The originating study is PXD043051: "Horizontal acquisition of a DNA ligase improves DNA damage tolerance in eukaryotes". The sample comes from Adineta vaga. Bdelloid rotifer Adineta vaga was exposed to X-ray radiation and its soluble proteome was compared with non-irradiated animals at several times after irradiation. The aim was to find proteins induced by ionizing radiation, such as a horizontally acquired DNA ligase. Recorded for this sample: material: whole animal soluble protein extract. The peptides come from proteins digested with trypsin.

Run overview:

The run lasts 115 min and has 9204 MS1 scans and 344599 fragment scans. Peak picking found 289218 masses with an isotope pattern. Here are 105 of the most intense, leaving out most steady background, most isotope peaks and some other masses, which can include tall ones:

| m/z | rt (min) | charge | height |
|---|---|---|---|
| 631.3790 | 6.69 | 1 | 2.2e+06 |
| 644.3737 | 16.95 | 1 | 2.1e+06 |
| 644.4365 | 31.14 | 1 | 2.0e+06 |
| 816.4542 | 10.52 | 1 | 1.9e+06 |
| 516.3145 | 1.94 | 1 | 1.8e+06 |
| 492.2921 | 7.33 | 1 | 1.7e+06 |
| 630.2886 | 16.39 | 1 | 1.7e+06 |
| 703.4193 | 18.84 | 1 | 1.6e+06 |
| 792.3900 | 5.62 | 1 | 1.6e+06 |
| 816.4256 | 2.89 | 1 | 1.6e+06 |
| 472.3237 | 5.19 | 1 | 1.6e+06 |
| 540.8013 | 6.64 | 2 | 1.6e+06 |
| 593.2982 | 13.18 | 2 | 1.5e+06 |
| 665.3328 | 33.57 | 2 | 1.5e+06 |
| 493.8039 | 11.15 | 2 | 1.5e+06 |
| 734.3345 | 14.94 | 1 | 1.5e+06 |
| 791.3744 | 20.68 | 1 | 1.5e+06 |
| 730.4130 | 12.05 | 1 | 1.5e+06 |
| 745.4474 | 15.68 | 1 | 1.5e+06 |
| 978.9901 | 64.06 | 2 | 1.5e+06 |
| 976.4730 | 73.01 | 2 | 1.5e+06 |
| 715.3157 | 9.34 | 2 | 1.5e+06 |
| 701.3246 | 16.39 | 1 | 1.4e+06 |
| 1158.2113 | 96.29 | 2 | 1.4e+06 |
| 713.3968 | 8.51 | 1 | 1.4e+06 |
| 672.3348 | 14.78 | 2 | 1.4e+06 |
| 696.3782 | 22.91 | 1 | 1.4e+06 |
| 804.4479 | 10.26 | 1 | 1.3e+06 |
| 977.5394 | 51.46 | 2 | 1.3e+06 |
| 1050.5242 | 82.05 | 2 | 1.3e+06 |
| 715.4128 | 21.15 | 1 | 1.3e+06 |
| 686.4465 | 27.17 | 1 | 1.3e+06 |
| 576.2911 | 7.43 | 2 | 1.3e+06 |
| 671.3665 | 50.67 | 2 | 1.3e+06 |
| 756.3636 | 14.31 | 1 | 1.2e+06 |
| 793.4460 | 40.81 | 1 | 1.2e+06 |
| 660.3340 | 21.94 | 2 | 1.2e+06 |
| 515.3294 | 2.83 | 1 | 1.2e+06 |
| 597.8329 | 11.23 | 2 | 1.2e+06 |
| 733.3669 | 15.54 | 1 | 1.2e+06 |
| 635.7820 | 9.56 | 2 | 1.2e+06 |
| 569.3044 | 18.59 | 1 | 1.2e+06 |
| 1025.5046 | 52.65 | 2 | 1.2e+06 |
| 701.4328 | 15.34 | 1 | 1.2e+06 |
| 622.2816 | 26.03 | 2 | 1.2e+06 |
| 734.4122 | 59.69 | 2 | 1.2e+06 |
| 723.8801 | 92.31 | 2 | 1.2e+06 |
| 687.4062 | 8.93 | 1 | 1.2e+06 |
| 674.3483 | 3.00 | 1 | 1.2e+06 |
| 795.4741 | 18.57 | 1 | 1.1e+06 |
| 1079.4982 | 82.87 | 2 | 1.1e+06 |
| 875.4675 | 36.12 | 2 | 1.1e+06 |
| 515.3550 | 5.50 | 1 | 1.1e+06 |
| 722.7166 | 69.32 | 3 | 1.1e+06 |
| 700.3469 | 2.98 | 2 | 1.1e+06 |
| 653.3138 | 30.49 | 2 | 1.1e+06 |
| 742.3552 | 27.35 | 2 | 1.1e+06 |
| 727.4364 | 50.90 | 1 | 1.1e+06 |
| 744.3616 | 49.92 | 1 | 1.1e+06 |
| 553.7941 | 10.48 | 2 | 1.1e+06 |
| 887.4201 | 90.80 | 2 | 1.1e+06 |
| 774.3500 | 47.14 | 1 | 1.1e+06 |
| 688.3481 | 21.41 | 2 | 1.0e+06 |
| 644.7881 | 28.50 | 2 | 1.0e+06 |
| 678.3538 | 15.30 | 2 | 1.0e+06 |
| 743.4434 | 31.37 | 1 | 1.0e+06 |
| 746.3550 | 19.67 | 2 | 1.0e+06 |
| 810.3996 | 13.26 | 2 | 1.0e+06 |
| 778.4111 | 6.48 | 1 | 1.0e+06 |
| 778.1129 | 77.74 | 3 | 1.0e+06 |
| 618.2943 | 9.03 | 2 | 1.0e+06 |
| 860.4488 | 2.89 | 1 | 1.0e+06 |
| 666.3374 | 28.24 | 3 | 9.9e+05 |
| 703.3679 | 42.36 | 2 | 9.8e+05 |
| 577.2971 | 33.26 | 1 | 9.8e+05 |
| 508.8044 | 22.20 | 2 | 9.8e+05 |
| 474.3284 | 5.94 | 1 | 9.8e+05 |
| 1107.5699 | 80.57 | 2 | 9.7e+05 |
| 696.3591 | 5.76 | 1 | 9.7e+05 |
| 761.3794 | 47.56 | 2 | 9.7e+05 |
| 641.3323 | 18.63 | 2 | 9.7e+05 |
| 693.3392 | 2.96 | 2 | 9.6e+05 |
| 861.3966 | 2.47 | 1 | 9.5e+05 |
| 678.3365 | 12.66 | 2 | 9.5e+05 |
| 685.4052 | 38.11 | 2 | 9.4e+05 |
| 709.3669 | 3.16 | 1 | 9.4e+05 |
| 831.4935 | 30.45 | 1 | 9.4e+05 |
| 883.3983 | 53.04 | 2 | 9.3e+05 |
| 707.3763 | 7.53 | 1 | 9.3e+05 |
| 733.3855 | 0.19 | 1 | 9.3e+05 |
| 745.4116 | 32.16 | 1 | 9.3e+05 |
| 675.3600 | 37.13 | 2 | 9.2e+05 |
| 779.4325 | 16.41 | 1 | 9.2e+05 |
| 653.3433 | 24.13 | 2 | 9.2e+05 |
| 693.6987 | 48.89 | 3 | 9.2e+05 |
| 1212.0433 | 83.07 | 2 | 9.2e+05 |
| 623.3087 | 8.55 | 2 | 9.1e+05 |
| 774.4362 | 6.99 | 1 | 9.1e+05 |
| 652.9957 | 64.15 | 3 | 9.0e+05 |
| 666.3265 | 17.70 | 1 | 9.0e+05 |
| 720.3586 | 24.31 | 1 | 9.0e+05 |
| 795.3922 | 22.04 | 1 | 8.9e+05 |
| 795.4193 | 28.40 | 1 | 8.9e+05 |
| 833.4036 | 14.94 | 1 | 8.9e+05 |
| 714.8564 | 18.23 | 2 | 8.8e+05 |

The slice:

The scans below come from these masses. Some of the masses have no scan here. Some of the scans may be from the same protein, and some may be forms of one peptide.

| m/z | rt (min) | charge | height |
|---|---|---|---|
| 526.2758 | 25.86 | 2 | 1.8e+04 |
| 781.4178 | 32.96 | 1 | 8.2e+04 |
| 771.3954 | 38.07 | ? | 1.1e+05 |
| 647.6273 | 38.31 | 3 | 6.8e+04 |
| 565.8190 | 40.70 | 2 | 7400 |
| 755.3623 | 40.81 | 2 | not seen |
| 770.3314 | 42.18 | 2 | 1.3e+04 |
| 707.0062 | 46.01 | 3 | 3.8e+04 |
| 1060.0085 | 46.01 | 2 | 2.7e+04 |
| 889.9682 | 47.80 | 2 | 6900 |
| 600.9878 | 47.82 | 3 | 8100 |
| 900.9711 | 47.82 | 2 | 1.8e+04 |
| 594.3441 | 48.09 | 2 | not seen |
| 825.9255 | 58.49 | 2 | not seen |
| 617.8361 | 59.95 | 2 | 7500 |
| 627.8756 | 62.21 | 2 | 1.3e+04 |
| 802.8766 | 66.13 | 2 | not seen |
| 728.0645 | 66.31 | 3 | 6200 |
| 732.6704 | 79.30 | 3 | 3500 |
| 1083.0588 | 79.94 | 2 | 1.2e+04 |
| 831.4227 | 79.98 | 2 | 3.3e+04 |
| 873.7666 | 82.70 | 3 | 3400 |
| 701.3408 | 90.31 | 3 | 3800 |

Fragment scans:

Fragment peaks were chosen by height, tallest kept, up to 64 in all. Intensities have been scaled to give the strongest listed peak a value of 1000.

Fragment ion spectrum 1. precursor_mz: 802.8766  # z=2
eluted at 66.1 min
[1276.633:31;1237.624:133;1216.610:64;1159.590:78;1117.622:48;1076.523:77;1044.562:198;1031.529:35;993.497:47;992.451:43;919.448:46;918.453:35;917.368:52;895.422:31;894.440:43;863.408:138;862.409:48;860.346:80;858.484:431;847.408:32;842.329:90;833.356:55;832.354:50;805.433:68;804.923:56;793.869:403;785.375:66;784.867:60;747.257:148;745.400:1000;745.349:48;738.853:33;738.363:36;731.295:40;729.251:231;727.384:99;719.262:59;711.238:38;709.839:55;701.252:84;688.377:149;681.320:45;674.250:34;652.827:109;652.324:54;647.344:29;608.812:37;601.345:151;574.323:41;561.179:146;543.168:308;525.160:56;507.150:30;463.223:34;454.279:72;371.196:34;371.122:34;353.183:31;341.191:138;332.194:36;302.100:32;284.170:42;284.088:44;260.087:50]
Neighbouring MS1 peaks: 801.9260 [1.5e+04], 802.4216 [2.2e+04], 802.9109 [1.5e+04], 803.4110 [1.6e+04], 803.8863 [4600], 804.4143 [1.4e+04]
Fragment annotation: y9+ 1044.56, y10+ +D 1159.59, y11+ +G 1216.61, y11++ 608.81, b6+ 674.25, prec-H2O++ 793.87
Candidate: C[Carbamidomethyl]NNGDIVC[Carbamidomethyl]SIPVEK - 40%; else something else - 60%
Source protein: Uncharacterized protein (IZO911_LOCUS25421, A0A814S7Y3, Adineta steineri), if the peptide is right

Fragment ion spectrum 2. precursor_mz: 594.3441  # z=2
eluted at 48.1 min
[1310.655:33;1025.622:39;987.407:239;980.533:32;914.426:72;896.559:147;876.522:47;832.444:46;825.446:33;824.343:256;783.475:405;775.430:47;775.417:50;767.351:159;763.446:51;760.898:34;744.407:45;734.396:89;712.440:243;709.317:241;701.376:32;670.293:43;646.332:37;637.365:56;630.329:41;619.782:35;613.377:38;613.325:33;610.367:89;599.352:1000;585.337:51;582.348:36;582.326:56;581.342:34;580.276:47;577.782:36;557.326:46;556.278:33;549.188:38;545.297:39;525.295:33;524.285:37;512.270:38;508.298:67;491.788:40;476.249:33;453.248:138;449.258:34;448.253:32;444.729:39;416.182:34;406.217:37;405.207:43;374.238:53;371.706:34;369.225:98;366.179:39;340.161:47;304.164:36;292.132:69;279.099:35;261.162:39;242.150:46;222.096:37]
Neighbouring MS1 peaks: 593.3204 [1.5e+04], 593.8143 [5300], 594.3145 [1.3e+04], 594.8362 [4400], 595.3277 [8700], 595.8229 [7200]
Fragment annotation: y3+ +NLK 374.24, y5+ +PQ 599.35, y6+ +I 712.44, y7+ +A 783.48, y8+ +I 896.56, b3+ +YGA 292.13, b4+ +I 405.21, b5+ +A 476.25, y5-NH3+ 582.33, a5+ 448.25, prec-H2O++ 585.34, int GAI 242.15, int PQN 340.16, int IPQN 453.25
Candidate: YGAIAIPQNLK - 99%
Source protein: Uncharacterized protein (EDS130_LOCUS23628, A0A814UBH4, Adineta ricciae)

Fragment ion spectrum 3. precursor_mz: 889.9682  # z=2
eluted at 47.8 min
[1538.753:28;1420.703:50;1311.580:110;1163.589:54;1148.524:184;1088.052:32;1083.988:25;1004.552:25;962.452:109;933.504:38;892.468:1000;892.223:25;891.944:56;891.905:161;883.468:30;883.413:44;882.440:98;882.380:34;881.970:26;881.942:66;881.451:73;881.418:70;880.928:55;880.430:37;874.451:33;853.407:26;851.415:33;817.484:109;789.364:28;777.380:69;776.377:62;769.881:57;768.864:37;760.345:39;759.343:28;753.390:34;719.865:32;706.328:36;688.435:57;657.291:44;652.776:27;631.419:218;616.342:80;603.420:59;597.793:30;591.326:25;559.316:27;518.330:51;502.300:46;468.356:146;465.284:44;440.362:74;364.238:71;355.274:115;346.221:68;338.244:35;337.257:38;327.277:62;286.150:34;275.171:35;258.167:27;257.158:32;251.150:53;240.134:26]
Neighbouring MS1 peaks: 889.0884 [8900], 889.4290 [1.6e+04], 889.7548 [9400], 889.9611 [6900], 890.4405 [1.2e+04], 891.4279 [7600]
Fragment annotation: y2+ +QK 275.17, y4+ +NI 502.30, y5+ +G 559.32, y6+ +G 616.34, y7+ +C[Carbamidomethyl] 776.38, y8+ +W 962.45, y10+ +GE 1148.52, y11+ +Y 1311.58, b3+ +KII 355.27, b4+ +I 468.36, b5+ +Y 631.42, b6+ +G 688.44, b7+ +E 817.48, b9+ +WC[Carbamidomethyl] 1163.59, y7-NH3+ 759.34, b3-H2O+ 337.26, b3-NH3+ 338.24, a3+ 327.28, a4+ 440.36, a5+ 603.42, prec-NH3++ 881.45
Candidate: KIIIYGEWC[Carbamidomethyl]GGNIQK - 99%
Source protein: RNA ligase domain-containing protein (XAT740_LOCUS20774, A0A814SI45, Adineta ricciae)

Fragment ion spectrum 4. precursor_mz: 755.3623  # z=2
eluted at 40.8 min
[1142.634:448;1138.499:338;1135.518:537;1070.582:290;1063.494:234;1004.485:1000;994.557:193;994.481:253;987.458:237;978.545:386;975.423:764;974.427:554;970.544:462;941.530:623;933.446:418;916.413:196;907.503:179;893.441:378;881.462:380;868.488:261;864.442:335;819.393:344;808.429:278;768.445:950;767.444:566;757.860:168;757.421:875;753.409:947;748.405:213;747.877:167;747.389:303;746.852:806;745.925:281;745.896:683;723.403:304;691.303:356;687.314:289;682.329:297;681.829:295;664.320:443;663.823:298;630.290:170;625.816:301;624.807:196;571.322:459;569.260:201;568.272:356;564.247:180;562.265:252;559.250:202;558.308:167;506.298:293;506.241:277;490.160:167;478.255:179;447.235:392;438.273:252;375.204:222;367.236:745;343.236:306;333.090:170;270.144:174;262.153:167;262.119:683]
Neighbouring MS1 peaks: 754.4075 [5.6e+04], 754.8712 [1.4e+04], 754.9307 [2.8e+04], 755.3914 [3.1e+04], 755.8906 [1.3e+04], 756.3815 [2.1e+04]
Fragment annotation: y3+ +WNK 447.24, y4+ +D 562.27, y5+ +E 691.30, y6+ +K 819.39, y7+ +N 933.45, y8+ +A 1004.49, y9+ +M 1135.52, y9++ 568.27, y10++ +L 624.81, y11++ +N 681.83, b2+ +FN 262.12, b3+ +L 375.20, b4+ +M 506.24, b9+ 1063.49, y7-NH3+ 916.41, y8-NH3+ 987.46, y9-H2O++ 559.25, prec-NH3++ 746.85, y11++ isotope 682.33
Candidate: FNLMANKEDWNK - 99%
Source protein: Uncharacterized protein (EDS130_LOCUS23628, A0A814UBH4, Adineta ricciae)

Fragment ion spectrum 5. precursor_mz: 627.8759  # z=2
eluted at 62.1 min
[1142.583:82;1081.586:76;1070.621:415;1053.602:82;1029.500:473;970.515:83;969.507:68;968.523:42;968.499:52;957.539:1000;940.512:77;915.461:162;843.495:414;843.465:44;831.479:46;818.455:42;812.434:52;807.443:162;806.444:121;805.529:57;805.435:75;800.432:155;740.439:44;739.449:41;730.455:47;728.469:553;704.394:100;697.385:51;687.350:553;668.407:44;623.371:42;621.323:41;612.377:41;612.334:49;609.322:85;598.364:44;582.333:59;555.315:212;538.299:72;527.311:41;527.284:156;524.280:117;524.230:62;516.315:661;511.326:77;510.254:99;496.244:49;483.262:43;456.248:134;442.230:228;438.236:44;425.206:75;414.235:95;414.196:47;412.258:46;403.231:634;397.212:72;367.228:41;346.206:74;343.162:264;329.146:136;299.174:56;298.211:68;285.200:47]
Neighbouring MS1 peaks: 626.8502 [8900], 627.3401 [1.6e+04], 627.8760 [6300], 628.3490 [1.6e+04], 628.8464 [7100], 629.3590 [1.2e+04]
Fragment annotation: y3+ +QAK 346.21, y4+ +G 403.23, y5+ +I 516.32, y7+ +VL 728.47, y8+ +D 843.50, y9+ +N 957.54, y10+ +L 1070.62, b3+ +ALL 298.21, b4+ +N 412.26, b5+ +D 527.28, y6-NH3+ 612.38, y9-NH3+ 940.51, y10-NH3+ 1053.60, b5-NH3+ 510.25, b6-NH3+ 609.32, int IGQ 299.17, int NDV 329.15, int LND 343.16, int LNDV 442.23, int LLND 456.25
Candidate: ALLNDVLIGQAK - 99%
Source protein: Uncharacterized protein (EDS130_LOCUS23628, A0A814UBH4, Adineta ricciae)

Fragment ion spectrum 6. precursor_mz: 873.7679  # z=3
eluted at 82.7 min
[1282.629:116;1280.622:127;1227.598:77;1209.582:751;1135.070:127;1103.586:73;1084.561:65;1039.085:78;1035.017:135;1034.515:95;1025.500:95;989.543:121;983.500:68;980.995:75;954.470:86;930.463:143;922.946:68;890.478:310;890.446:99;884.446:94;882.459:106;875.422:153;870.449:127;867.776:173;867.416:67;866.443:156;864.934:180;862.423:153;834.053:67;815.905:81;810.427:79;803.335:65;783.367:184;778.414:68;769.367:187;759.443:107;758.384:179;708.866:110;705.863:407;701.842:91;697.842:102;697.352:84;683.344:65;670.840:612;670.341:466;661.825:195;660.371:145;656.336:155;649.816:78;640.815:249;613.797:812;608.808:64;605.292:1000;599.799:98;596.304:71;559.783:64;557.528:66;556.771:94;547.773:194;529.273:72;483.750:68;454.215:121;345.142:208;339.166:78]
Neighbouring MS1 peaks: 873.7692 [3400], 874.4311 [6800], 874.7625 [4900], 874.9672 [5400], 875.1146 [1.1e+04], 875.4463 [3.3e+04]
Fragment annotation: no assignments
Candidate: none found

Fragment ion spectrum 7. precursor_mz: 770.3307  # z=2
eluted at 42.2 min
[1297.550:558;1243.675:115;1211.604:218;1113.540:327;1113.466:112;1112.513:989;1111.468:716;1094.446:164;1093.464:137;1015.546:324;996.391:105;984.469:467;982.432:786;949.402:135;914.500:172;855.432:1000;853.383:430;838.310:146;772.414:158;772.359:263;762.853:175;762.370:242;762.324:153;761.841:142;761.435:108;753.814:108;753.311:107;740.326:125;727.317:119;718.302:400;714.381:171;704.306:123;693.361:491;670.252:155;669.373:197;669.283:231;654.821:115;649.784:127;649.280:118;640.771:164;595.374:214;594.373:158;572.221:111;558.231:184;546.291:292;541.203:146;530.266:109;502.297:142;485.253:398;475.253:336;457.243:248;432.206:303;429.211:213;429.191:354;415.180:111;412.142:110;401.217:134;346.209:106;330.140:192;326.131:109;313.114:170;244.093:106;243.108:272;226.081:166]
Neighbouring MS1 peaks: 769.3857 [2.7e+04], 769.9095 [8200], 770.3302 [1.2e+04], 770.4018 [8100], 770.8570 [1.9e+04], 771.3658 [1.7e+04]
Fragment annotation: y3+ +AQK 346.21, y4+ +E 475.25, y5+ +A 546.29, y6+ +F 693.36, y7+ +C[Carbamidomethyl] 853.38, y8+ +E 982.43, y9+ +E 1111.47, y10+ +W 1297.55, y10++ 649.28, b2+ +NQ 243.11, b3+ +W 429.19, b4+ +E 558.23, y4-H2O+ 457.24, y9-H2O+ 1093.46, y9-NH3+ 1094.45, y10-NH3++ 640.77, y11-H2O++ 704.31, b2-NH3+ 226.08, b4-NH3+ 541.20, b5-NH3+ 670.25, y10++ isotope 649.78
Candidate: NQWEEC[Carbamidomethyl]FAEAQK - 99%
Source protein: Uncharacterized protein (EDS130_LOCUS23628, A0A814UBH4, Adineta ricciae)
Likely co-fragmented peptide: HC[Carbamidomethyl]NLTTVPDDVLR (2+, m/z 770.39): b3+ 412.14, y4+ 502.30, y6+ 714.38, b6+ 727.32, y8+ 914.50, y9+ 1015.55

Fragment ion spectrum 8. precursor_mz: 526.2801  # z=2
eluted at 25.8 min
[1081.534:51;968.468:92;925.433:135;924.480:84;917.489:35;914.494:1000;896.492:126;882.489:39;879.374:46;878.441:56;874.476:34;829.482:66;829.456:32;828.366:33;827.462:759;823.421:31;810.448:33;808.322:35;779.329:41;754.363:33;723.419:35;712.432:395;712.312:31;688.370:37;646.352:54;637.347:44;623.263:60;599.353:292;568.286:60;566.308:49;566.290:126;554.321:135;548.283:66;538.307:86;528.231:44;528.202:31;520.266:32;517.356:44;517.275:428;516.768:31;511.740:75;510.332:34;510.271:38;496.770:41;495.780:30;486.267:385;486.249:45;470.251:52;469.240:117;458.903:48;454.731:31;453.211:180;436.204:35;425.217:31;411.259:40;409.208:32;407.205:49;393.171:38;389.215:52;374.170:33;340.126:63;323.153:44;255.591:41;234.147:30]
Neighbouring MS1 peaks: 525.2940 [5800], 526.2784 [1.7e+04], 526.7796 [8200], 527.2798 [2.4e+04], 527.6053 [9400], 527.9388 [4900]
Fragment annotation: y3+ +VDR 389.22, y4+ +P 486.27, y5+ +L 599.35, y6+ +I 712.43, y7+ +D 827.46, y8+ +S 914.49, b3+ +HSD 340.13, b4+ +I 453.21, b5+ +L 566.29, y4-NH3+ 469.24, y8-H2O+ 896.49, b5-H2O+ 548.28, a4+ 425.22, prec-H2O++ 517.28
Candidate: HSDILPVDR - 99%
Source protein: Uncharacterized protein (EDS130_LOCUS23628, A0A814UBH4, Adineta ricciae)

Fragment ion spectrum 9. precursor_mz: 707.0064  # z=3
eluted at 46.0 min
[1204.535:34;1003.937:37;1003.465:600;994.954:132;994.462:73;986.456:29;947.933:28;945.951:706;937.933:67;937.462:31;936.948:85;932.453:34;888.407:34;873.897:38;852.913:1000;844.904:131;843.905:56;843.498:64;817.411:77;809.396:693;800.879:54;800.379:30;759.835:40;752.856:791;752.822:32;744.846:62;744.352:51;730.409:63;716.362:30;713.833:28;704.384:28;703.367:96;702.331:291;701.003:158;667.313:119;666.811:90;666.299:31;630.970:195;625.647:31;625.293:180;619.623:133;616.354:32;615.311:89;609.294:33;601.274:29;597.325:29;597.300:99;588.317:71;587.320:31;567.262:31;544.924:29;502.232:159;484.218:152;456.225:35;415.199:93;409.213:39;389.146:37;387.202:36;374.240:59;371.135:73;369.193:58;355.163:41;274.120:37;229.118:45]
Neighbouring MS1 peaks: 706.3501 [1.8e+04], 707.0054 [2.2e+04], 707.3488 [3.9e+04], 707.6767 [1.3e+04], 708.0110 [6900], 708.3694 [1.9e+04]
Fragment annotation: y3+ +INK 374.24, y6+ +SNQ 703.37, y7+ +N 817.41, y7++ 409.21, y8+ +D 932.45, y10++ +RE 609.29, y11++ +D 666.81, y12++ +A 702.33, y13++ +T 752.86, y14++ +L 809.40, y15++ +S 852.91, y16++ +W 945.95, y16+++ 630.97, y17++ +D 1003.47, b2+ +ID 229.12, b3+ +W 415.20, b4+ +S 502.23, b5+ +L 615.31, b6+ +T 716.36, y14-NH3++ 800.88, y15-H2O++ 843.91, y16-H2O++ 936.95, y17-H2O++ 994.46, y17-NH3++ 994.95, b4-H2O+ 484.22, b5-H2O+ 597.30, a3+ 387.20, a5+ 587.32, prec-H2O+++ 701.00, int WS 274.12, int DWS-H2O 371.14, int DWS 389.15, y11++ isotope 667.31
Candidate: IDWSLTADREDNSNQINK - 75%; else something else - 25%

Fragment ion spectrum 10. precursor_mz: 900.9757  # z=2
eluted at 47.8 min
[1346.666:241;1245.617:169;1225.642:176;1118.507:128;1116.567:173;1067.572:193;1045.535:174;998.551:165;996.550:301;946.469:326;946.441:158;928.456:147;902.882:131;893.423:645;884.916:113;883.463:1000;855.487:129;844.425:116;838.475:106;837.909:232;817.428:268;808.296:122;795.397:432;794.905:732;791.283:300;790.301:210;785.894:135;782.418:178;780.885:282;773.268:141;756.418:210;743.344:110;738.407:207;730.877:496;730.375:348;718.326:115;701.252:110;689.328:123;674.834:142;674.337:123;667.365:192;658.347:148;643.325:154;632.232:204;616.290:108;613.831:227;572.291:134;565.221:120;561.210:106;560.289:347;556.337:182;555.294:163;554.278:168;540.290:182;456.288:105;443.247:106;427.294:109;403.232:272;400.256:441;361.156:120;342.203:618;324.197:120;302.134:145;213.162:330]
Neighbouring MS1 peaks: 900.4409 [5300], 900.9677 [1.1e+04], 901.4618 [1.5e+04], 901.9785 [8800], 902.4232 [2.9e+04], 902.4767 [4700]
Fragment annotation: y4+ 400.26, y5+ +C[Carbamidomethyl] 560.29, y6+ +E 689.33, y7+ +K 817.43, y8+ +E 946.47, y9+ +V 1045.54, y10+ +A 1116.57, y11+ +E 1245.62, y12+ +T 1346.67, y13++ +I 730.38, y14++ +E 794.91, y15++ +V 844.43, b2+ +LV 213.16, b3+ +E 342.20, b5+ +IT 556.34, b7+ +EA 756.42, b8+ +V 855.49, y8-H2O+ 928.46, y14-H2O++ 785.89, b3-H2O+ 324.20, b6-H2O+ 667.37, b7-H2O+ 738.41, int TEA 302.13, y13++ isotope 730.88
Candidate: LVEITEAVEKEC[Carbamidomethyl]PVGK - 99%
Source protein: RNA ligase domain-containing protein (XAT740_LOCUS20774, A0A814SI45, Adineta ricciae)

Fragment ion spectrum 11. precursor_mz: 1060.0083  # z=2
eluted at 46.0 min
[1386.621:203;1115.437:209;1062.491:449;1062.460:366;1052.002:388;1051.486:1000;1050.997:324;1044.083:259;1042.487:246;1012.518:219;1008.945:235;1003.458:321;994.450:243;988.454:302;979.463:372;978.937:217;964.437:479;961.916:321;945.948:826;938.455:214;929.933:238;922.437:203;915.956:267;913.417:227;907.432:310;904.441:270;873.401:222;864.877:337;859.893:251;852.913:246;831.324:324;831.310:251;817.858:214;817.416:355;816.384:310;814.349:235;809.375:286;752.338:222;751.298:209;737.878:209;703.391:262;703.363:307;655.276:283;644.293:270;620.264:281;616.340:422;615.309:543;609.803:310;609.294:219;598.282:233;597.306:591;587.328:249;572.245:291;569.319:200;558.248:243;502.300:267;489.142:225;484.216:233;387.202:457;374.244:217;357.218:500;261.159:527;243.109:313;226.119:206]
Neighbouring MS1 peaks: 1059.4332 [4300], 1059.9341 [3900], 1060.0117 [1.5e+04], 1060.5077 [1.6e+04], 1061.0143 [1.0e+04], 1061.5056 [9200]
Fragment annotation: y2+ +NK 261.16, y3+ +I 374.24, y4+ +Q 502.30, y5+ +N 616.34, y6+ +S 703.36, y7+ +N 817.42, y10++ +RED 609.29, y15++ 852.91, y16++ +W 945.95, y17++ +D 1003.46, b5+ 615.31, b13++ 752.34, b14++ +N 809.38, b15++ +Q 873.40, b16++ +I 929.93, y3-NH3+ 357.22, y12-NH3+ 1386.62, y17-H2O++ 994.45, b4-H2O+ 484.22, b5-H2O+ 597.31, b15-NH3++ 864.88, a3+ 387.20, prec-H2O++ 1051.00, prec-NH3++ 1051.49, int NQ 243.11
Candidate: IDWSLTADREDNSNQINK - 75%; else something else - 25%

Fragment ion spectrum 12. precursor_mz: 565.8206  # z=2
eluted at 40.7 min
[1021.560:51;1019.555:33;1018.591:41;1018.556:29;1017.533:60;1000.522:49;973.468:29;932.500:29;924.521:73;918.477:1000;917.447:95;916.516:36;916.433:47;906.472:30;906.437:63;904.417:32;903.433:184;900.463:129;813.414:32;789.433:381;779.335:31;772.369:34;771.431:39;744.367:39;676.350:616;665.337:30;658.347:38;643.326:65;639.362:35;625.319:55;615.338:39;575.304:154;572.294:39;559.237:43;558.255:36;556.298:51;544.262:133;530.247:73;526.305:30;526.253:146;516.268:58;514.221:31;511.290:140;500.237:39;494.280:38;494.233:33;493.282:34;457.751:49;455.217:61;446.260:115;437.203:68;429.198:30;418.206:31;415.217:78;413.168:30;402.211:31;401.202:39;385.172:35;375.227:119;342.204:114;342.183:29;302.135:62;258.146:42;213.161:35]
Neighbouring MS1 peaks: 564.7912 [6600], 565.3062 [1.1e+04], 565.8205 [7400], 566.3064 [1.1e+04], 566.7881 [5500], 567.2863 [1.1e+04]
Relative to scan 10, this peptide measures about 670.31 Da lighter. Shared peaks include that scan's b2+ and b3+. Shifted by that mass: scan 10's y9+ to 375.23 (y3+ here), y10+ to 446.26 (y4+ here), y11+ to 575.30 (y5+ here), y12+ to 676.35 (y6+ here).
Fragment annotation: y3+ +VEK 375.23, y4+ +A 446.26, y5+ +E 575.30, y6+ +T 676.35, y7+ +I 789.43, y8+ +E 918.48, y9+ +V 1017.53, b2+ +LV 213.16, b3+ +E 342.20, y2-H2O+ 258.15, y6-H2O+ 658.35, y7-H2O+ 771.43, y8-H2O+ 900.46, y9-NH3+ 1000.52, int TEA 302.14, int TEAV 401.20, int ITEA 415.22, int EAVE 429.20
Candidate: LVEITEAVEK - 99%
Source protein: RNA ligase domain-containing protein (XAT740_LOCUS20774, A0A814SI45, Adineta ricciae)

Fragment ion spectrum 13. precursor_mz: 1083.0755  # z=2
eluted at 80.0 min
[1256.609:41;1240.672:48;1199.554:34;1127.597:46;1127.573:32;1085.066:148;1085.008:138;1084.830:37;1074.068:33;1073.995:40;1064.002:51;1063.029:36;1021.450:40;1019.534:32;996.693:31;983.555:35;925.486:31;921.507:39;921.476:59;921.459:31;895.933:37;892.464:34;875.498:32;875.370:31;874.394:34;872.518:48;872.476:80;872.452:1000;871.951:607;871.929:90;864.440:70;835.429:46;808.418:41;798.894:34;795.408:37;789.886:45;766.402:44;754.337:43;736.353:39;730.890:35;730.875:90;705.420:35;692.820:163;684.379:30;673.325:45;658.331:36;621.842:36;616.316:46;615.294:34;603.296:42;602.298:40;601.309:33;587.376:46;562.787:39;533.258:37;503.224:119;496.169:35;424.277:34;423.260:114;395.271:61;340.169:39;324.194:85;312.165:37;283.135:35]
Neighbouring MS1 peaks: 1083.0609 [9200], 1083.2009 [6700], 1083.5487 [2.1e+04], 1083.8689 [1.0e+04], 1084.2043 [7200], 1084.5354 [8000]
Fragment annotation: y5+ 587.38, y10+ 1127.60, y11+ +I 1240.67, y13++ +GY 730.88, y14++ +A 766.40, y17++ +PGG 871.95, y18++ +V 921.48, b3+ +[Gln->pyro-Glu]-QVL 324.19, b4+ +V 423.26, b10+ 925.49, b16++ 789.89, prec-H2O++ 1074.07, int PGGAGY 503.22, y17++ isotope 872.45
Candidate: [Gln->pyro-Glu]-QVLVPGGAGYIGSHC[Carbamidomethyl]VVELVK - 90%
Source protein: UDP-N-acetylglucosamine 4-epimerase (XAT740_LOCUS26663, A0A815AML2, Adineta ricciae)

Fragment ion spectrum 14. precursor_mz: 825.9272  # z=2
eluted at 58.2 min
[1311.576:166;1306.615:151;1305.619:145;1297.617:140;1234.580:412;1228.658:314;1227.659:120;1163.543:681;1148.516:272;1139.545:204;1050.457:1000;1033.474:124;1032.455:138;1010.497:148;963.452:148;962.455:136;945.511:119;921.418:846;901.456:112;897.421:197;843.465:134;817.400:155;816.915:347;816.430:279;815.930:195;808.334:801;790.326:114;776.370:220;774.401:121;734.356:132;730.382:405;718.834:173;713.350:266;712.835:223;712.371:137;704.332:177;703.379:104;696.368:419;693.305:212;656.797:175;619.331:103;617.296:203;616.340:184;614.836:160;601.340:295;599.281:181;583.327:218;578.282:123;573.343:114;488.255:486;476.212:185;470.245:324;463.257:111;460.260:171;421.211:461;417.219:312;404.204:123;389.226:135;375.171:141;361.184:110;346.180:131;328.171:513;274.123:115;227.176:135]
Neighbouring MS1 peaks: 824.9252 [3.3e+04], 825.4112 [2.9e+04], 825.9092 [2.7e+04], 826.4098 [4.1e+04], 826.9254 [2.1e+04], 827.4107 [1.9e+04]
Compared with scan 3, this peptide measures about 128.08 Da lighter. The peaks in common include scan 3's y6+, y7+, y8+, y10+ and y11+.
Fragment annotation: y6+ 616.34, y7+ +C[Carbamidomethyl] 776.37, y8+ +W 962.46, y10+ +GE 1148.52, y11+ +Y 1311.58, y12++ +I 712.84, b2+ +II 227.18, prec-H2O++ 816.92, prec-NH3++ 817.40, y8+ isotope 963.45
Candidate: IIIYGEWC[Carbamidomethyl]GGNIQK - 90%
Source protein: RNA ligase domain-containing protein (XAT740_LOCUS20774, A0A814SI45, Adineta ricciae)

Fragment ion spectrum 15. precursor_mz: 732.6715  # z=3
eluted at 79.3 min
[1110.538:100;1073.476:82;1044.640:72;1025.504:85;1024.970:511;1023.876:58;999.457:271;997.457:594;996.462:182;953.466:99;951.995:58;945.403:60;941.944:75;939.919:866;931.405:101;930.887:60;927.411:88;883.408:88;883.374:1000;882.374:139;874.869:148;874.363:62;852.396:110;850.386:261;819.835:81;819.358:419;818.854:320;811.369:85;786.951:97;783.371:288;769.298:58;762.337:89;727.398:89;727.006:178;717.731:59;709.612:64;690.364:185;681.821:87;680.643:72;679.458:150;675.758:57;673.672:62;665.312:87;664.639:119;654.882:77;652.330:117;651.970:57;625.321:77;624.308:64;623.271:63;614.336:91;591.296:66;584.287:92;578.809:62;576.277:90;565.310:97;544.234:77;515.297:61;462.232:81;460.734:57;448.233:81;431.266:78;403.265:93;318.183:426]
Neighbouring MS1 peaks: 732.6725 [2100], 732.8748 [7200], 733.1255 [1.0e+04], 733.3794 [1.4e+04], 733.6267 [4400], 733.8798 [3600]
Fragment annotation: y3+ +C[Carbamidomethyl]IR 448.23, y5+ +LE 690.36, y6+ +C[Carbamidomethyl] 850.39, y7+ +F 997.46, y8+ +I 1110.54, y9++ +H 624.31, y10++ +D 681.82, y12++ +NC[Carbamidomethyl] 818.85, y13++ +E 883.37, y14++ +L 939.92, y15++ +I 996.46, y15+++ 664.64, y16++ +G 1024.97, b3+ +FGI 318.18, b4+ +L 431.27, y13-H2O++ 874.36, y13-NH3++ 874.87, b8-H2O+ 931.41, prec-NH3+++ 727.01, y12++ isotope 819.36
Candidate: FGILENC[Carbamidomethyl]DHIFC[Carbamidomethyl]LEC[Carbamidomethyl]IR - 50%; else FGLLENC[Carbamidomethyl]DHIFC[Carbamidomethyl]LEC[Carbamidomethyl]IR - 50%
I/L variants: identical fragment masses.
Source protein: RING-type E3 ubiquitin transferase (EDS130_LOCUS23933, A0A814UIR5, Adineta ricciae)

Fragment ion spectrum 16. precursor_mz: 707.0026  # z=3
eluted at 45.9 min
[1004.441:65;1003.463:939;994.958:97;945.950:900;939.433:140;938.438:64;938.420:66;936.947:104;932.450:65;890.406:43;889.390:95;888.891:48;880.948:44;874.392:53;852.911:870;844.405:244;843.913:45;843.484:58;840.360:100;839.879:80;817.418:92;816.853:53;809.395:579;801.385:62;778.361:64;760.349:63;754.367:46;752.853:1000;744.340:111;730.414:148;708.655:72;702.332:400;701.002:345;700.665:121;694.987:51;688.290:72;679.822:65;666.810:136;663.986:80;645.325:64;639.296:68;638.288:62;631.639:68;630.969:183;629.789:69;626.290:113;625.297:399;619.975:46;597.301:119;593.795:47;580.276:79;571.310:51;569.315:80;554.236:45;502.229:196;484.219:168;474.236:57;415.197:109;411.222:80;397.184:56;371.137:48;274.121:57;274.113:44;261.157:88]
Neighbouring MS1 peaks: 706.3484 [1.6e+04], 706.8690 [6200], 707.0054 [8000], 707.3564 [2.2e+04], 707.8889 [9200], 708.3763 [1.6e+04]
Fragment annotation: y2+ +NK 261.16, y7+ 817.42, y8+ +D 932.45, y11++ +DRE 666.81, y12++ +A 702.33, y13++ +T 752.85, y14++ +L 809.40, y15++ +S 852.91, y16++ +W 945.95, y16+++ 630.97, y17++ +D 1003.46, b3+ +IDW 415.20, b4+ +S 502.23, y13-NH3++ 744.34, y15-H2O++ 843.91, y15-NH3++ 844.41, y16-H2O++ 936.95, y17-NH3++ 994.96, b3-H2O+ 397.18, b4-H2O+ 484.22, b5-H2O+ 597.30, a4+ 474.24, prec-H2O+++ 701.00, int WS 274.12
Candidate: IDWSLTADREDNSNQINK - 75%; else something else - 25%

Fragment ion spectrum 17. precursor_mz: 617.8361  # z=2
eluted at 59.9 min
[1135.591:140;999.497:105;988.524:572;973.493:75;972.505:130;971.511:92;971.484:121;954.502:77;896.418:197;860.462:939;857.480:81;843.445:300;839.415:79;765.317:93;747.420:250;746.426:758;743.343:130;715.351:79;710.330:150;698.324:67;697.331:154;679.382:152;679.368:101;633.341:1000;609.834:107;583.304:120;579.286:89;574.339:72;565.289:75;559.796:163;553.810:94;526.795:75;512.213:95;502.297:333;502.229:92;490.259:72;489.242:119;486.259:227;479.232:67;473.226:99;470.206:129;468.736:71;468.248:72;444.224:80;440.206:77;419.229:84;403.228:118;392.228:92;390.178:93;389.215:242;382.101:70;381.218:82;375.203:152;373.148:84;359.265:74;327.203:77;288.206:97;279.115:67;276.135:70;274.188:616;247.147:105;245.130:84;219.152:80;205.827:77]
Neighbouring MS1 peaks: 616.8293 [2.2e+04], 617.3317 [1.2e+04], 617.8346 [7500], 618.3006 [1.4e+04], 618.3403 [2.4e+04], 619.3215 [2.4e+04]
Fragment annotation: y2+ +VR 274.19, y3+ +D 389.22, y4+ +I 502.30, y5+ +M 633.34, y6+ +I 746.43, y7+ +N 860.46, y8+ +Q 988.52, y9+ +F 1135.59, b2+ +VF 247.15, b3+ +Q 375.20, b4+ +N 489.24, y7-NH3+ 843.45, y8-NH3+ 971.51, y8-NH3++ 486.26, b6-H2O+ 715.35, a2+ 219.15, int IM 245.13, int FQ 276.14, int FQN 390.18
Candidate: VFQNIMIDVR - 99%
Source protein: SIS domain-containing protein (OKA104_LOCUS11003, A0A814ZM73, Adineta steineri)

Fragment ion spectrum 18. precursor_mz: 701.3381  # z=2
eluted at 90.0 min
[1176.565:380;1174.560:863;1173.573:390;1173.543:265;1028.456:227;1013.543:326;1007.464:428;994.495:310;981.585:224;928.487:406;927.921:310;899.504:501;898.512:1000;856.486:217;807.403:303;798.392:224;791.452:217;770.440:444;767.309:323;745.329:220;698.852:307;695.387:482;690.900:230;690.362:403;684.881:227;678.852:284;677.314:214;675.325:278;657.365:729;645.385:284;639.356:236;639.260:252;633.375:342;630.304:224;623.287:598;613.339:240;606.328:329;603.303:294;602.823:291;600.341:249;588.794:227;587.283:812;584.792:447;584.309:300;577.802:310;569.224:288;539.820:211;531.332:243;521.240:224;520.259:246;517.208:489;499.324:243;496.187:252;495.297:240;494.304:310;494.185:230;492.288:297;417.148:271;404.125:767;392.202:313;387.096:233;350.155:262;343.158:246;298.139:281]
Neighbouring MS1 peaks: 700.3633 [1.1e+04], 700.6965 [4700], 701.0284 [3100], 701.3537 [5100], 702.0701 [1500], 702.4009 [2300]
Fragment annotation: no assignments
Candidate: unidentified

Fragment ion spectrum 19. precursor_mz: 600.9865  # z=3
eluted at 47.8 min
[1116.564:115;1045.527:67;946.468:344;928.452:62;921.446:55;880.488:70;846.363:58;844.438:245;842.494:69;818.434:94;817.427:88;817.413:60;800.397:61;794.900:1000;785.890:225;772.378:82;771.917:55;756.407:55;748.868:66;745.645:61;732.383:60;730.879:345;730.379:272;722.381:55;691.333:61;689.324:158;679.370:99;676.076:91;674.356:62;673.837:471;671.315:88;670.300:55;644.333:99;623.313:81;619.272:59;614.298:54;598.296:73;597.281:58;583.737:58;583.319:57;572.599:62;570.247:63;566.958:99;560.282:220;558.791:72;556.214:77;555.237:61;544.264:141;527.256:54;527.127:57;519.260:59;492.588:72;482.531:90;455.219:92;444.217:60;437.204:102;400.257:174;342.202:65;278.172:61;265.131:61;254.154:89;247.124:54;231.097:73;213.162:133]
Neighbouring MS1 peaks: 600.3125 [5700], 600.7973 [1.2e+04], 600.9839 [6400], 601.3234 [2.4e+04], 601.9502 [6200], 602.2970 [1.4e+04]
Same neutral mass as scan 10, in a different charge state and at about the same time. The peaks in common include that scan's y6+, y7+, y8+, y9+, y10+, y13++, y14++ and y15++.
Fragment annotation: y4+ 400.26, y5+ +C[Carbamidomethyl] 560.28, y6+ +E 689.32, y7+ +K 817.43, y8+ +E 946.47, y9+ +V 1045.53, y10+ +A 1116.56, y10++ 558.79, y11++ +E 623.31, y12++ +T 673.84, y13++ +I 730.38, y14++ +E 794.90, y15++ +V 844.44, b2+ +LV 213.16, b3+ +E 342.20, b7+ 756.41, y6-H2O+ 671.32, y7-NH3+ 800.40, y8-H2O+ 928.45, y11-H2O++ 614.30, y14-H2O++ 785.89, int TE 231.10, y13++ isotope 730.88
Candidate: LVEITEAVEKEC[Carbamidomethyl]PVGK - 99%
Source protein: RNA ligase domain-containing protein (XAT740_LOCUS20774, A0A814SI45, Adineta ricciae)

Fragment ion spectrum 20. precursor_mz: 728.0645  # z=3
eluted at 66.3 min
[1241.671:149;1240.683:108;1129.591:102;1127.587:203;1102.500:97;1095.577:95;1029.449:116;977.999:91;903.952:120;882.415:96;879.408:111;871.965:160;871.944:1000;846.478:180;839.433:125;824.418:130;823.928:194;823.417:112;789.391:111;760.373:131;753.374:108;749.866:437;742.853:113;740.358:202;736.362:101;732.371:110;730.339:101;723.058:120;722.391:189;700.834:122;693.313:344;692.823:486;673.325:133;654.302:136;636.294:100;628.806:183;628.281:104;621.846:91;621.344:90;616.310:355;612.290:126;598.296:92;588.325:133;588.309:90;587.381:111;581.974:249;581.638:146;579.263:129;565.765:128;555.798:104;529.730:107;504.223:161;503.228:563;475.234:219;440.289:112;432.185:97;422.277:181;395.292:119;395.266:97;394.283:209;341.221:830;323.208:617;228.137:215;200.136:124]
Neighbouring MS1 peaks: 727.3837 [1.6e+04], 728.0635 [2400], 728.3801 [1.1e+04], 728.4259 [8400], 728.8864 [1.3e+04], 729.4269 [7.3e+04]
Against scan 13, the neutral mass is about 17.04 Da heavier. Recurring here: scan 13's y5+, y10+, y11+ and y17++. Moved by the same mass: that scan's b3+ to 341.22, b4+ to 440.29.
Fragment annotation: y5+ 587.38, y7+ +C[Carbamidomethyl]V 846.48, y10+ +GSH 1127.59, y11+ +I 1240.68, y16++ 823.42, y17++ +P 871.94, b2+ +QV 228.14, b3+ +L 341.22, b4+ +V 440.29, b3-H2O+ 323.21, b4-H2O+ 422.28, b12-NH3+ 1095.58, b15-NH3++ 740.36, b16-H2O++ 789.39, b17-NH3++ 839.43, b18-NH3++ 903.95, a2+ 200.14, prec-NH3+++ 722.39, int PGGAGY 503.23
Candidate: QVLVPGGAGYIGSHC[Carbamidomethyl]VVELVK - 90%
Source protein: UDP-N-acetylglucosamine 4-epimerase (XAT740_LOCUS26663, A0A815AML2, Adineta ricciae)

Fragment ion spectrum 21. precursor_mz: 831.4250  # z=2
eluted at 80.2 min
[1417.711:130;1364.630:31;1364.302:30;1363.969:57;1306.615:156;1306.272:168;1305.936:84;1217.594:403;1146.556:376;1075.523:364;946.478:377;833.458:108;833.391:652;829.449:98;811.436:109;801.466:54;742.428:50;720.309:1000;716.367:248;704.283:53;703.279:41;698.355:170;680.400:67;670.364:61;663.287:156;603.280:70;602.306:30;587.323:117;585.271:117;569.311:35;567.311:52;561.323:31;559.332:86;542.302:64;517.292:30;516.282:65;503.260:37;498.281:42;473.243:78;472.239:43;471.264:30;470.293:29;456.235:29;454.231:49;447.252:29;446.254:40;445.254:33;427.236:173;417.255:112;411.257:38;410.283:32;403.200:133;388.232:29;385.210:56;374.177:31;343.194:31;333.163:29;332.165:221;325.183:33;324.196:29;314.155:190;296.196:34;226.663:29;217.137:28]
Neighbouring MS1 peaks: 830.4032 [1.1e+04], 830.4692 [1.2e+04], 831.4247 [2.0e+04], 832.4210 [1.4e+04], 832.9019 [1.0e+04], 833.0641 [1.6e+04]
Fragment annotation: y7+ 833.39, y8+ +L 946.48, y9+ +E 1075.52, y10+ +A 1146.56, y11+ +A 1217.59, y13+ +SI 1417.71, b3+ +MIS 332.17, b5+ +IA 516.28, b6+ +A 587.32, b7+ +E 716.37, b8+ +L 829.45, b3-H2O+ 314.16, b4-H2O+ 427.24, b6-H2O+ 569.31, b7-H2O+ 698.36, b8-H2O+ 811.44, a2+ 217.14, int IAAE 385.21
Candidate: MISIAAELVGC[Carbamidomethyl]NLDR - 65%; else MISIAAEVLGC[Carbamidomethyl]NLDR - 10%; else something else - 25%
These differ by one swap of neighbours.

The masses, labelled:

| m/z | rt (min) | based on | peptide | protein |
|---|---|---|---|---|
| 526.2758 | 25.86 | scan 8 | HSDILPVDR | Uncharacterized protein (A0A814UBH4) |
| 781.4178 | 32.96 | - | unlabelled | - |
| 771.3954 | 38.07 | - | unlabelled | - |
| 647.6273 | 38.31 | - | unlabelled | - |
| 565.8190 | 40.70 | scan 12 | LVEITEAVEK | RNA ligase domain-containing protein (A0A814SI45) |
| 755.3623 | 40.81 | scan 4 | FNLMANKEDWNK | Uncharacterized protein (A0A814UBH4) |
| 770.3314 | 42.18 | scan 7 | NQWEEC[Carbamidomethyl]FAEAQK | Uncharacterized protein (A0A814UBH4) |
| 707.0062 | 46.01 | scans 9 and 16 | IDWSLTADREDNSNQINK (uncertain) | - |
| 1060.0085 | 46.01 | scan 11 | IDWSLTADREDNSNQINK (uncertain) | - |
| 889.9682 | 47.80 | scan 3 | KIIIYGEWC[Carbamidomethyl]GGNIQK | RNA ligase domain-containing protein (A0A814SI45) |
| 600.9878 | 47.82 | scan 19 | LVEITEAVEKEC[Carbamidomethyl]PVGK | RNA ligase domain-containing protein (A0A814SI45) |
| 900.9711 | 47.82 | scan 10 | LVEITEAVEKEC[Carbamidomethyl]PVGK | RNA ligase domain-containing protein (A0A814SI45) |
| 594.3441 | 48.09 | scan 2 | YGAIAIPQNLK | Uncharacterized protein (A0A814UBH4) |
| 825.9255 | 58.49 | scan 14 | IIIYGEWC[Carbamidomethyl]GGNIQK | RNA ligase domain-containing protein (A0A814SI45) |
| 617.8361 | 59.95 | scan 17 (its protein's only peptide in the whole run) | VFQNIMIDVR | SIS domain-containing protein (A0A814ZM73) (rests on one peptide) |
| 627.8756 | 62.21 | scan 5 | ALLNDVLIGQAK | Uncharacterized protein (A0A814UBH4) |
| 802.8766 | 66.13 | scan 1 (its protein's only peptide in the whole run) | C[Carbamidomethyl]NNGDIVC[Carbamidomethyl]SIPVEK (only a guess) | Uncharacterized protein (A0A814S7Y3), if the peptide is right (rests on one peptide) |
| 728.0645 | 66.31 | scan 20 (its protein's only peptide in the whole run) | QVLVPGGAGYIGSHC[Carbamidomethyl]VVELVK | UDP-N-acetylglucosamine 4-epimerase (A0A815AML2) (rests on one peptide) |
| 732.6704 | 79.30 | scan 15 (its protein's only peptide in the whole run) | FGILENC[Carbamidomethyl]DHIFC[Carbamidomethyl]LEC[Carbamidomethyl]IR (I or L uncertain) | RING-type E3 ubiquitin transferase (A0A814UIR5) (rests on one peptide) |
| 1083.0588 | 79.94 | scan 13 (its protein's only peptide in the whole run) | [Gln->pyro-Glu]-QVLVPGGAGYIGSHC[Carbamidomethyl]VVELVK | UDP-N-acetylglucosamine 4-epimerase (A0A815AML2) (rests on one peptide) |
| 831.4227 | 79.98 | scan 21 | MISIAAELVGC[Carbamidomethyl]NLDR (uncertain) | - |
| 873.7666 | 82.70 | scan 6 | unlabelled | - |
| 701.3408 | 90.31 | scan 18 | unlabelled | - |

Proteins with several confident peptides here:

- Scans 2, 4, 5, 7 and 8: 5 peptides of Uncharacterized protein (EDS130_LOCUS23628, A0A814UBH4, Adineta ricciae). These scans cover residues 1202-1213, 1441-1452, 1485-1495, 1590-1598 and 1726-1737 of its 1769 residues.
- Scans 3, 10, 12, 14 and 19: 4 peptides of RNA ligase domain-containing protein (XAT740_LOCUS20774, A0A814SI45, Adineta ricciae). These scans cover residues 108-122 and 208-223 of its 352 residues.